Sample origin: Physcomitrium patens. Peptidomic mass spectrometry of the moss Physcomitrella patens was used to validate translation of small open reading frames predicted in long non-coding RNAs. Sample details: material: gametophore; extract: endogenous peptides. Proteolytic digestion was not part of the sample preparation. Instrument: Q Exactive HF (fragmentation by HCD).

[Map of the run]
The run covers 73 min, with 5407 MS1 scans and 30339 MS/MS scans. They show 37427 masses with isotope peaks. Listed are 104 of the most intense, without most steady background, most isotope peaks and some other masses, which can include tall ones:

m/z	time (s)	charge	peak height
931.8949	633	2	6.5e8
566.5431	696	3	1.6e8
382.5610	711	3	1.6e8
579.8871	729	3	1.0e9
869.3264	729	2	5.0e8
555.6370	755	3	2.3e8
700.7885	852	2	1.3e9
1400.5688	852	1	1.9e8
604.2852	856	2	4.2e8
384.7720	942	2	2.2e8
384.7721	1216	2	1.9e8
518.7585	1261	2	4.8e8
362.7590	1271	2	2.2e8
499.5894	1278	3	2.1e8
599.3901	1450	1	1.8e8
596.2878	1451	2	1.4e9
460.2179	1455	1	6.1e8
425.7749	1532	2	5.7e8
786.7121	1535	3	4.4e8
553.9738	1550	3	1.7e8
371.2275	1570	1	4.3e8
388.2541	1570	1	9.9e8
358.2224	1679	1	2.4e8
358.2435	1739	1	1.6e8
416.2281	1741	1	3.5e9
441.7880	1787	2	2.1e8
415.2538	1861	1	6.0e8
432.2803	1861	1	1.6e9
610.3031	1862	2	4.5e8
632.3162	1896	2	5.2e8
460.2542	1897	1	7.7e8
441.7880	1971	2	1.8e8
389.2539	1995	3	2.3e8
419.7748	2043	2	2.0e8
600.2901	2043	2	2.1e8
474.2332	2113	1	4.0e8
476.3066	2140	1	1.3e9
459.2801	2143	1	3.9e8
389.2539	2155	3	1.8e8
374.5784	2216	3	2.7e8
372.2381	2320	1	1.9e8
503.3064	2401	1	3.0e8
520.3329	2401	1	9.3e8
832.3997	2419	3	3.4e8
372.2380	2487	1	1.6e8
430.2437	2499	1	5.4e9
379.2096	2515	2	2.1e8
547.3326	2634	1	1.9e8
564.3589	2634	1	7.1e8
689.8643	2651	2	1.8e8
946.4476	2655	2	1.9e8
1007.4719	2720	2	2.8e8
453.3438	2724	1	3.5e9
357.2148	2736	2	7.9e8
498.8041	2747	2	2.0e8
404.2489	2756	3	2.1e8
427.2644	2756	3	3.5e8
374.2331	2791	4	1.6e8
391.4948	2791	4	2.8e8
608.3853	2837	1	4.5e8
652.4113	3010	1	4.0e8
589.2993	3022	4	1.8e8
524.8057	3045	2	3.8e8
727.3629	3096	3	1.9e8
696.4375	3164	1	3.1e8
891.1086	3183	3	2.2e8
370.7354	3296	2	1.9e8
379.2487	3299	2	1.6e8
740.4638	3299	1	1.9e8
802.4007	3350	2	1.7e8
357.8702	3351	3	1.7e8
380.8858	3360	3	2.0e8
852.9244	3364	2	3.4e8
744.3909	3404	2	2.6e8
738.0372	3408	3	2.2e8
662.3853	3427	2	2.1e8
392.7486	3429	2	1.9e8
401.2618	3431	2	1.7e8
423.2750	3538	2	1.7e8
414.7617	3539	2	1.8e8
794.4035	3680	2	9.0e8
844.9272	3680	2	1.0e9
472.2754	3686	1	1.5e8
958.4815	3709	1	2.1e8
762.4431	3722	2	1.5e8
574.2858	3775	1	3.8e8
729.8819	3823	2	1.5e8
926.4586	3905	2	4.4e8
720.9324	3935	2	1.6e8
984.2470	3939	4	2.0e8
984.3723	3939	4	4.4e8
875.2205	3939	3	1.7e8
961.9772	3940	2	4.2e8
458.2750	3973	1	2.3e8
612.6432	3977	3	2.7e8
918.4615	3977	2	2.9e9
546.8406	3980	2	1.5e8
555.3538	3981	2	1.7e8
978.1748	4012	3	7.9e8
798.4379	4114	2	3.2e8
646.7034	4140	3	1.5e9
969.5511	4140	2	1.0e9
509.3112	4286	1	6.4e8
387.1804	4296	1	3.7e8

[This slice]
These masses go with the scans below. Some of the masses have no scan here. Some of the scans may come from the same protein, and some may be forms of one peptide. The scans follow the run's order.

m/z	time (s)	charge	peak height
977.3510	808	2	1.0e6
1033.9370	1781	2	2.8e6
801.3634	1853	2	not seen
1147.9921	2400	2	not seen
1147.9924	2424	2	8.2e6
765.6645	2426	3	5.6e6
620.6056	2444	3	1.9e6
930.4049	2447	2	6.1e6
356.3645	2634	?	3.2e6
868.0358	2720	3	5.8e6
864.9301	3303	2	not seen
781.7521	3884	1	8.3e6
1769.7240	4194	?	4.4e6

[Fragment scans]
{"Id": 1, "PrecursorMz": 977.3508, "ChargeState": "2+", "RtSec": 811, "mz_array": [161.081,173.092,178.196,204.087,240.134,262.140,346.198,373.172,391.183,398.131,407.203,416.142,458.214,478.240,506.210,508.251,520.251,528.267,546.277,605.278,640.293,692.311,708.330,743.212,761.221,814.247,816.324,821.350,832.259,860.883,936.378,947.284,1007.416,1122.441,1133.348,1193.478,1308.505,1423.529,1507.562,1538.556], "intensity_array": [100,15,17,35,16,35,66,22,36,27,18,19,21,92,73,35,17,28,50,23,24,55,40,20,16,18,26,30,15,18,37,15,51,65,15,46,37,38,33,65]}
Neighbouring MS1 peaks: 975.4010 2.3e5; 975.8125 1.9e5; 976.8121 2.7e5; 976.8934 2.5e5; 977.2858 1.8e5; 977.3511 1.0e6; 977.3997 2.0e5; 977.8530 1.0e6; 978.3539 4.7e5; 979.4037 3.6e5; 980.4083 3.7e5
Proposed peptide: GGDGEDDDADADESVDEKD (0.99)
Protein: Protein disulfide-isomerase (LOC112275022, A0A2K1IN50)
Annotated peaks: {"262.14": "y_2", "373.17": "y_3-H2O", "391.18": "y_3", "398.13": "b_5-H2O", "416.14": "b_5", "506.21": "y_4", "605.28": "y_5", "692.31": "y_6", "743.21": "b_8-H2O", "761.22": "b_8", "814.25": "b_9-H2O", "821.35": "y_7", "832.26": "b_9", "936.38": "y_8", "947.28": "b_10", "1007.42": "y_9", "1122.44": "y_10", "1133.35": "b_12", "1193.48": "y_11", "1308.51": "y_12", "1423.53": "y_13", "1538.56": "y_14"}

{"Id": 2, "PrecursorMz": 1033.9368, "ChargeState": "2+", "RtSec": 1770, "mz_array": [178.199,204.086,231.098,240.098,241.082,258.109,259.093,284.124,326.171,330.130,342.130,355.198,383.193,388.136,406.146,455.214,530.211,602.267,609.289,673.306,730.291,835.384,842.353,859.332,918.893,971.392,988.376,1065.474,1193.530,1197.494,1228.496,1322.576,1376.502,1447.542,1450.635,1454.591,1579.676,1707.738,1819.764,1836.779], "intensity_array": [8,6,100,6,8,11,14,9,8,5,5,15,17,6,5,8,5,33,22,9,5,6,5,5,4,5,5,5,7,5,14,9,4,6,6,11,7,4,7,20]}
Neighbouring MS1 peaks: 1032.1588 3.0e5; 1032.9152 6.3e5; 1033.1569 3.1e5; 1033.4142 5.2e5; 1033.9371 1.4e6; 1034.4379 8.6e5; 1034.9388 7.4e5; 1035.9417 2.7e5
Proposed peptide: APDVPEPETEQEQEQEPD (0.99)
Protein: Protein disulfide-isomerase (LOC112275022, A0A2K1IN50)
Annotated peaks: {"231.10": "y_2", "240.10": "internal EQ-H2O", "258.11": "internal EQ", "284.12": "b_3", "326.17": "internal VPE", "342.13": "y_3-H2O", "355.20": "a_4", "383.19": "b_4", "609.29": "b_6", "835.38": "b_8", "1065.47": "b_10", "1193.53": "b_11", "1322.58": "b_12", "1450.64": "b_13", "1579.68": "b_14", "1707.74": "b_15", "1819.76": "b_16-NH3", "1836.78": "b_16"}

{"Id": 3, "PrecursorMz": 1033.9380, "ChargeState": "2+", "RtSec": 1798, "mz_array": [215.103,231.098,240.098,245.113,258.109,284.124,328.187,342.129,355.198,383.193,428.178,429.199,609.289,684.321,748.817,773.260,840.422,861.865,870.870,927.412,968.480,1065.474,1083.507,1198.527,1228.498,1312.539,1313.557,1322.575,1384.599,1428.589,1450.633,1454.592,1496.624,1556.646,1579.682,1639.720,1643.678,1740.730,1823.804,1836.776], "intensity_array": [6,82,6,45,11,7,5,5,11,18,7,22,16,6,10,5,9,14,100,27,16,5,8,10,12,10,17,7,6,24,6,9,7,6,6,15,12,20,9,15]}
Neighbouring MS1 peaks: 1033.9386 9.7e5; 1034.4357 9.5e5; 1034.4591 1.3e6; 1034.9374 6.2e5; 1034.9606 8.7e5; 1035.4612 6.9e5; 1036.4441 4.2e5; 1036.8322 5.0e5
The same precursor as scan 2 and at about the same time. The peaks in common include that scan's b_4, b_6, b_10, b_12, b_13, b_14, b_16 and y_2.
Proposed peptide: APDVPEPETEQEQEQEPD (0.90)
Protein: Protein disulfide-isomerase (LOC112275022, A0A2K1IN50)
Annotated peaks: {"231.10": "y_2", "284.12": "b_3", "342.13": "y_3-H2O", "355.20": "a_4", "383.19": "b_4", "609.29": "b_6", "1065.47": "b_10", "1322.58": "b_12", "1450.63": "b_13", "1579.68": "b_14", "1836.78": "b_16"}
Further peaks fit a co-eluting peptide: VDLPSQDDDDGARGPTPSPE [z=2] - b_2 215.10, y_2 245.11, b_3 328.19, y_4 429.20, y_7 684.32, y_8 840.42, y_10 968.48, y_11 1083.51, y_12 1198.53, b_12 1228.50, y_13 1313.56, b_13 1384.60, y_14 1428.59, y_15 1556.65, b_16 1639.72, y_16 1643.68, y_17 1740.73, b_18 1823.80

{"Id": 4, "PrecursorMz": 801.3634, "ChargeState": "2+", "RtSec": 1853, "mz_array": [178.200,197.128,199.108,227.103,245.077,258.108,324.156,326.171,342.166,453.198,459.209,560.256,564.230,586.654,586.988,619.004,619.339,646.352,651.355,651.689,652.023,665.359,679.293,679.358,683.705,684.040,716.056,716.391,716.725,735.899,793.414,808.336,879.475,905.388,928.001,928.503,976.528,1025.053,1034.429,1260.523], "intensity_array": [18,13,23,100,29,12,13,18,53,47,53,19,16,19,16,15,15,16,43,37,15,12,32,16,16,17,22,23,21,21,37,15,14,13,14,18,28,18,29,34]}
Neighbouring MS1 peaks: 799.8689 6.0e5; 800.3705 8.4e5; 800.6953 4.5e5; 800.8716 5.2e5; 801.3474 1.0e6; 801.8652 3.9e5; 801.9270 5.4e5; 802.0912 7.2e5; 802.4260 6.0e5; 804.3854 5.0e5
Proposed peptide: AEQEVEEQVTPVED (0.60)
Protein: Protein disulfide-isomerase (LOC112275022, A0A2K1IN50), if the peptide is right
Annotated peaks: {"245.08": "y_2-H2O", "459.21": "y_4", "560.26": "y_5"}

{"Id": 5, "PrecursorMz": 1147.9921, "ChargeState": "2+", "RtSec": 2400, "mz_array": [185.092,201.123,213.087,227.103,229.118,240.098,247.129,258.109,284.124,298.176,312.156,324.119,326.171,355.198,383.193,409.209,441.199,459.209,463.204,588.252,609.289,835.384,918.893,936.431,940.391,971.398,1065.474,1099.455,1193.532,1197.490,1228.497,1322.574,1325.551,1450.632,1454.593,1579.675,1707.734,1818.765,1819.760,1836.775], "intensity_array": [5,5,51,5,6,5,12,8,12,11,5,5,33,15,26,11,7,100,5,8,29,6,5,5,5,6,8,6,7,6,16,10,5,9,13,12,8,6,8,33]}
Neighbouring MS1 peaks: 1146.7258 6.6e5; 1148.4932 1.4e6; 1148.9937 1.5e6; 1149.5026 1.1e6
Compared with scan 3, this peptide measures about 228.11 Da heavier. The peaks in common include scan 3's b_3, b_4, b_6, b_10, b_12, b_13, b_14 and b_16. Shifted by that mass: scan 3's y_2 to 459.21 (y_4 here).
Proposed peptide: APDVPEPETEQEQEQEPDID (0.99)
Protein: Protein disulfide-isomerase (LOC112275022, A0A2K1IN50)
Annotated peaks: {"185.09": "internal PD-CO", "213.09": "internal PD", "227.10": "internal PE", "229.12": "y_2-H2O", "240.10": "internal EQ-H2O", "247.13": "y_2", "258.11": "internal EQ", "284.12": "b_3", "312.16": "internal PDV", "326.17": "internal VPE", "355.20": "a_4", "383.19": "b_4", "409.21": "internal PDVP", "441.20": "y_4-H2O", "459.21": "y_4", "588.25": "y_5", "609.29": "b_6", "835.38": "b_8", "936.43": "b_9", "1065.47": "b_10", "1193.53": "b_11", "1322.57": "b_12", "1450.63": "b_13", "1579.68": "b_14", "1707.73": "b_15", "1818.77": "b_16-H2O", "1819.76": "b_16-NH3", "1836.78": "b_16"}

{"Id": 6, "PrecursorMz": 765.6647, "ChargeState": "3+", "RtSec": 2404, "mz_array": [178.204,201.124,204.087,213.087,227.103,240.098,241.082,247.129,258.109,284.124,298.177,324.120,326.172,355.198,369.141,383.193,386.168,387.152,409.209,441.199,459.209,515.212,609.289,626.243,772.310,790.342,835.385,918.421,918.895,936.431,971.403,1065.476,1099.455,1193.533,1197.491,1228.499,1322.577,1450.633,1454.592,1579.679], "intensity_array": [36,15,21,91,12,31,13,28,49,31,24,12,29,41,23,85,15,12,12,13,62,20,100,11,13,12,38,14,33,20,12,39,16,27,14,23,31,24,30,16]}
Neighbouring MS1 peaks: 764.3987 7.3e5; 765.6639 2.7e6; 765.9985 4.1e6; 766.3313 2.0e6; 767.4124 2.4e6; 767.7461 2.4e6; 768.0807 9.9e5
Same neutral mass as scan 5, at another charge and at about the same time. The peaks in common include scan 5's b_9, b_10, b_11, b_12, b_13, b_14, y_2 and y_4.
Proposed peptide: APDVPEPETEQEQEQEPDID (0.99)
Protein: Protein disulfide-isomerase (LOC112275022, A0A2K1IN50)
Annotated peaks: {"213.09": "internal PD", "227.10": "internal PE", "240.10": "internal EQ-H2O", "247.13": "y_2", "258.11": "internal EQ", "284.12": "b_3", "326.17": "internal VPE", "355.20": "a_4", "369.14": "internal EQE-H2O", "383.19": "b_4", "386.17": "internal QEQ", "387.15": "internal EQE", "409.21": "internal PDVP", "441.20": "y_4-H2O", "459.21": "y_4", "515.21": "internal EQEQ", "609.29": "b_6", "835.39": "b_8", "918.42": "b_9-H2O", "936.43": "b_9", "1065.48": "b_10", "1193.53": "b_11", "1322.58": "b_12", "1450.63": "b_13", "1579.68": "b_14"}

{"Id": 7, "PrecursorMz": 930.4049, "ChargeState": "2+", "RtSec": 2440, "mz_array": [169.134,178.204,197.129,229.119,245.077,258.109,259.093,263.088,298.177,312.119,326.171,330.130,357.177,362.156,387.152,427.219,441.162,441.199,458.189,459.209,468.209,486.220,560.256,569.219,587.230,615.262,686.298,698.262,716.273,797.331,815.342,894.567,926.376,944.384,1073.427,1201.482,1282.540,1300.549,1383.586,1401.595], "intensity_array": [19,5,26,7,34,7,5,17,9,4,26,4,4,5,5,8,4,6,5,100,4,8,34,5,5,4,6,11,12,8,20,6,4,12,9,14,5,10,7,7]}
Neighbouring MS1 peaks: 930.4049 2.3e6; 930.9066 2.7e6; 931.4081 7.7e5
Proposed peptide: EEAEQEVEEQVTPVED (0.99)
Protein: Protein disulfide-isomerase (LOC112275022, A0A2K1IN50)
Annotated peaks: {"169.13": "internal PV-CO", "197.13": "internal PV", "229.12": "internal EV", "245.08": "y_2-H2O", "258.11": "internal EQ", "259.09": "b_2", "263.09": "y_2", "298.18": "internal VTP", "312.12": "b_3-H2O", "326.17": "internal PVE", "330.13": "b_3", "357.18": "internal QEV", "362.16": "y_3", "387.15": "internal EQE", "427.22": "internal TPVE", "441.16": "b_4-H2O", "441.20": "y_4-H2O", "458.19": "internal EAEQ", "459.21": "y_4", "486.22": "internal EQEV", "560.26": "y_5", "569.22": "b_5-H2O", "587.23": "b_5", "698.26": "b_6-H2O", "716.27": "b_6", "797.33": "b_7-H2O", "815.34": "b_7", "926.38": "b_8-H2O", "944.38": "b_8", "1073.43": "b_9", "1201.48": "b_10", "1282.54": "b_11-H2O", "1300.55": "b_11", "1383.59": "b_12-H2O", "1401.60": "b_12"}

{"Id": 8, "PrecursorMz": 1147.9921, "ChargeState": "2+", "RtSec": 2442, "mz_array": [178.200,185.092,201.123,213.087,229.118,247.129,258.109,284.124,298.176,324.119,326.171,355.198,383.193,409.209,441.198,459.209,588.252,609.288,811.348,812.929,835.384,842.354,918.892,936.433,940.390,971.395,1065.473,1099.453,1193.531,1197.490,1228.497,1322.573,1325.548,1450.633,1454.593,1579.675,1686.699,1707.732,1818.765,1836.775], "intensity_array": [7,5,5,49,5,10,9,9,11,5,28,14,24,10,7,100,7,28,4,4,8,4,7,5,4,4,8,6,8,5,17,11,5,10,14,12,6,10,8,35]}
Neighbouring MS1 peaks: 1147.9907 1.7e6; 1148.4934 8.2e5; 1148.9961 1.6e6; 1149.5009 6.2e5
Same precursor as scan 5. Recurring here: scan 5's b_12, b_13, b_14, b_15, b_16, y_2, y_4 and y_5.
Proposed peptide: APDVPEPETEQEQEQEPDID (0.99)
Protein: Protein disulfide-isomerase (LOC112275022, A0A2K1IN50)
Annotated peaks: {"185.09": "internal PD-CO", "213.09": "internal PD", "229.12": "y_2-H2O", "247.13": "y_2", "258.11": "internal EQ", "284.12": "b_3", "326.17": "internal VPE", "355.20": "a_4", "383.19": "b_4", "409.21": "internal PDVP", "441.20": "y_4-H2O", "459.21": "y_4", "588.25": "y_5", "609.29": "b_6", "835.38": "b_8", "936.43": "b_9", "1065.47": "b_10", "1193.53": "b_11", "1322.57": "b_12", "1450.63": "b_13", "1579.68": "b_14", "1686.70": "y_14", "1707.73": "b_15", "1818.77": "b_16-H2O", "1836.78": "b_16"}

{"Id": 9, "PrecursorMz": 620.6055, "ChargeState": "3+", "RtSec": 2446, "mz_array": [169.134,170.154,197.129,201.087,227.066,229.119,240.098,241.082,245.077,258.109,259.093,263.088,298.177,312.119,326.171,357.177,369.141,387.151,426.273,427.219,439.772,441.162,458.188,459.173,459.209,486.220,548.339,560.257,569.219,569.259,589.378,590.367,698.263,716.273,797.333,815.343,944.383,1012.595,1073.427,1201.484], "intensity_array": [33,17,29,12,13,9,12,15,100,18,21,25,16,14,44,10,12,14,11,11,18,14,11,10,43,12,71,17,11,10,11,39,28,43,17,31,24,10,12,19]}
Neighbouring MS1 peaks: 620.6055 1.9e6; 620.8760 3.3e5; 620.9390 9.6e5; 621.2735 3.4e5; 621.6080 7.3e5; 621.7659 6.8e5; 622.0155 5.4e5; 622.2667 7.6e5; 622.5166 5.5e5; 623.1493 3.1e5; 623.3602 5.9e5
The same neutral mass as scan 7, at another charge and at about the same time. The peaks in common include that scan's b_6, b_7, b_8, b_9, b_10, y_2, y_4 and y_5.
Proposed peptide: EEAEQEVEEQVTPVED (0.99)
Protein: Protein disulfide-isomerase (LOC112275022, A0A2K1IN50)
Annotated peaks: {"169.13": "internal PV-CO", "197.13": "internal PV", "201.09": "internal EA", "229.12": "internal EV", "240.10": "internal EQ-H2O", "241.08": "b_2-H2O", "245.08": "y_2-H2O", "258.11": "internal EQ", "259.09": "b_2", "263.09": "y_2", "298.18": "internal VTP", "312.12": "b_3-H2O", "326.17": "internal PVE", "357.18": "internal QEV", "369.14": "internal EQE-H2O", "387.15": "internal EQE", "427.22": "internal TPVE", "441.16": "b_4-H2O", "458.19": "internal EAEQ", "459.17": "b_4", "459.21": "y_4", "486.22": "internal EQEV", "560.26": "y_5", "569.22": "b_5-H2O", "698.26": "b_6-H2O", "716.27": "b_6", "797.33": "b_7-H2O", "815.34": "b_7", "944.38": "b_8", "1073.43": "b_9", "1201.48": "b_10"}

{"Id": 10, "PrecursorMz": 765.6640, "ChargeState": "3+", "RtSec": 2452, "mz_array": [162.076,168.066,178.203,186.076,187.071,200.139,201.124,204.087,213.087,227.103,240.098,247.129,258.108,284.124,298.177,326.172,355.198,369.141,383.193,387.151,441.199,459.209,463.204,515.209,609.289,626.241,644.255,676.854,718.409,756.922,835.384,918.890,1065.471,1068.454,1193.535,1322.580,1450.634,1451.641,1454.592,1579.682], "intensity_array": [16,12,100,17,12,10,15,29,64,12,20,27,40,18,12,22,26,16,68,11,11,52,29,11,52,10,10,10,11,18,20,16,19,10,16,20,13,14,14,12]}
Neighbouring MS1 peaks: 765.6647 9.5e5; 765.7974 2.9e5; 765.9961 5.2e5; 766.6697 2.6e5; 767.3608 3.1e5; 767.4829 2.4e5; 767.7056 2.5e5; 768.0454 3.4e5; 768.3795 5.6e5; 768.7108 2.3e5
Same neutral mass as scan 5, in a different charge state. Recurring here: scan 5's b_8, b_10, b_11, b_12, b_13, b_14, y_2 and y_4.
Proposed peptide: APDVPEPETEQEQEQEPDID (0.99)
Protein: Protein disulfide-isomerase (LOC112275022, A0A2K1IN50)
Annotated peaks: {"247.13": "y_2", "284.12": "b_3", "326.17": "internal VPE", "355.20": "a_4", "369.14": "internal EQE-H2O", "383.19": "b_4", "387.15": "internal EQE", "441.20": "y_4-H2O", "459.21": "y_4", "515.21": "internal EQEQ", "609.29": "b_6", "835.38": "b_8", "1065.47": "b_10", "1193.54": "b_11", "1322.58": "b_12", "1450.63": "b_13", "1451.64": "b_13 iso1", "1579.68": "b_14"}

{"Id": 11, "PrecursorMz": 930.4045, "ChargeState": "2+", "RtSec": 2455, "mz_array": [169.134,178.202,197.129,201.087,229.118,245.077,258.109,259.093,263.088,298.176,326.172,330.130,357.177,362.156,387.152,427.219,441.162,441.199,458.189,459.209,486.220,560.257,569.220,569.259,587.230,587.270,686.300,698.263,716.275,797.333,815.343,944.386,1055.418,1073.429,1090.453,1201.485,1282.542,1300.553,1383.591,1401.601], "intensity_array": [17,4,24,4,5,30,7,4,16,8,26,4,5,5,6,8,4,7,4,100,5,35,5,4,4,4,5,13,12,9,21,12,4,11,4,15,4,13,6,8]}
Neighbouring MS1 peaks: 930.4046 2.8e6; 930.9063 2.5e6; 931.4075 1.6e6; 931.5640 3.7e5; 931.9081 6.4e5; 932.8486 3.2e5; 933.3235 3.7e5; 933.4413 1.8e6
The same neutral mass as scan 9, in a different charge state and at about the same time. The peaks in common include scan 9's b_6, b_7, b_8, b_9, b_10, y_2, y_4 and y_5.
Proposed peptide: EEAEQEVEEQVTPVED (0.99)
Protein: Protein disulfide-isomerase (LOC112275022, A0A2K1IN50)
Annotated peaks: {"169.13": "internal PV-CO", "197.13": "internal PV", "201.09": "internal EA", "229.12": "internal EV", "245.08": "y_2-H2O", "258.11": "internal EQ", "259.09": "b_2", "263.09": "y_2", "298.18": "internal VTP", "326.17": "internal PVE", "330.13": "b_3", "357.18": "internal QEV", "362.16": "y_3", "387.15": "internal EQE", "427.22": "internal TPVE", "441.16": "b_4-H2O", "441.20": "y_4-H2O", "458.19": "internal EAEQ", "459.21": "y_4", "486.22": "internal EQEV", "560.26": "y_5", "569.22": "b_5-H2O", "587.23": "b_5", "698.26": "b_6-H2O", "716.28": "b_6", "797.33": "b_7-H2O", "815.34": "b_7", "944.39": "b_8", "1055.42": "b_9-H2O", "1073.43": "b_9", "1201.49": "b_10", "1282.54": "b_11-H2O", "1300.55": "b_11", "1383.59": "b_12-H2O", "1401.60": "b_12"}

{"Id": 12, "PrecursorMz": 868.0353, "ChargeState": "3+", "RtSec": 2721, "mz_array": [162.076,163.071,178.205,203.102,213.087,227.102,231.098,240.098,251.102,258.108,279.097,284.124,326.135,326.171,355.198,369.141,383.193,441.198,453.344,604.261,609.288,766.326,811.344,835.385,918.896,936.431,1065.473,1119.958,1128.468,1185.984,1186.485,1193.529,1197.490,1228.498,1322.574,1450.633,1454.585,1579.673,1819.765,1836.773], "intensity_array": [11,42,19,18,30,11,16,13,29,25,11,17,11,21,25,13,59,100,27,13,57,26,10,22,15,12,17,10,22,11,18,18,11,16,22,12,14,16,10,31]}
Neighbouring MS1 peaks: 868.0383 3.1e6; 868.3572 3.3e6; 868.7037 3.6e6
Against scan 6, the neutral mass is about 307.11 Da heavier. The peaks in common include that scan's b_6, b_8, b_9, b_10, b_11, b_12, b_13 and b_14. Moved by the same mass: scan 6's y_4 to 766.33 (y_7 here).
Proposed peptide: APDVPEPETEQEQEQEPDIDYSG (0.99)
Protein: Protein disulfide-isomerase (LOC112275022, A0A2K1IN50)
Annotated peaks: {"163.07": "y_2", "203.10": "internal ET-CO", "213.09": "internal PD", "227.10": "internal PE", "231.10": "internal ET", "240.10": "internal EQ-H2O", "251.10": "internal YS", "258.11": "internal EQ", "279.10": "internal DY", "284.12": "b_3", "326.14": "y_3", "326.17": "internal VPE", "355.20": "a_4", "383.19": "b_4", "441.20": "internal DVPE", "604.26": "internal PDIDY", "609.29": "b_6", "766.33": "y_7", "835.39": "b_8", "936.43": "b_9", "1065.47": "b_10", "1193.53": "b_11", "1322.57": "b_12", "1450.63": "b_13", "1579.67": "b_14", "1819.77": "b_16-NH3", "1836.77": "b_16"}

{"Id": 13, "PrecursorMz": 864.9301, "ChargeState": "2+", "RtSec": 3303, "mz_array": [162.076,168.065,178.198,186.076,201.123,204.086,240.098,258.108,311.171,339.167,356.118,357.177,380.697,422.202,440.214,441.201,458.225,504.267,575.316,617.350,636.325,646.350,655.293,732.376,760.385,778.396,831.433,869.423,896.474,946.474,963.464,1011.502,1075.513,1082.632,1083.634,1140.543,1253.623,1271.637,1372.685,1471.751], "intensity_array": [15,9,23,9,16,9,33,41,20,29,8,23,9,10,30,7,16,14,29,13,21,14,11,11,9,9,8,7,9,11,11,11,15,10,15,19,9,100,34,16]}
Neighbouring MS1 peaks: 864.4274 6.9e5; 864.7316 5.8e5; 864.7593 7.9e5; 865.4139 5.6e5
Proposed peptide: EQVTPVEDVDLKDEL (0.99)
Protein: Protein disulfide-isomerase (LOC112275022, A0A2K1IN50)
Annotated peaks: {"201.12": "internal VT", "240.10": "b_2-H2O", "258.11": "b_2", "339.17": "b_3-H2O", "357.18": "b_3", "440.21": "b_4-H2O", "441.20": "b_4-NH3", "458.23": "b_4", "504.27": "y_4", "617.35": "y_5", "636.33": "y_11++", "655.29": "internal PVEDVD", "732.38": "y_6", "946.47": "y_8", "1075.51": "y_9", "1253.62": "y_11-H2O", "1271.64": "y_11", "1372.69": "y_12", "1471.75": "y_13"}

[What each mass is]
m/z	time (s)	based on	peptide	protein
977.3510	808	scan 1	GGDGEDDDADADESVDEKD	Protein disulfide-isomerase (A0A2K1IN50)
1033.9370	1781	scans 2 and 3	APDVPEPETEQEQEQEPD	Protein disulfide-isomerase (A0A2K1IN50)
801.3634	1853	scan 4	AEQEVEEQVTPVED (uncertain)	Protein disulfide-isomerase (A0A2K1IN50), if the peptide is right
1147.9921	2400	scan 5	APDVPEPETEQEQEQEPDID	Protein disulfide-isomerase (A0A2K1IN50)
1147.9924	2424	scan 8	APDVPEPETEQEQEQEPDID	Protein disulfide-isomerase (A0A2K1IN50)
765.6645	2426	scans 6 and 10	APDVPEPETEQEQEQEPDID	Protein disulfide-isomerase (A0A2K1IN50)
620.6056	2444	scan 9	EEAEQEVEEQVTPVED	Protein disulfide-isomerase (A0A2K1IN50)
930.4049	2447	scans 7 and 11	EEAEQEVEEQVTPVED	Protein disulfide-isomerase (A0A2K1IN50)
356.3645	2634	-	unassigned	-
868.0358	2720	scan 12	APDVPEPETEQEQEQEPDIDYSG	Protein disulfide-isomerase (A0A2K1IN50)
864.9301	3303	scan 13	EQVTPVEDVDLKDEL	Protein disulfide-isomerase (A0A2K1IN50)
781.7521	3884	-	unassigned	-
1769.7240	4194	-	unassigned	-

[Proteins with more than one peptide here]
- Scans 1, 2, 3, 5, 6, 7, 8, 9, 10, 11, 12 and 13: 6 peptides of Protein disulfide-isomerase (LOC112275022, A0A2K1IN50). These scans cover residues 50-68, 517-539 and 550-572 of its 572 residues. Scan 4 may belong here too.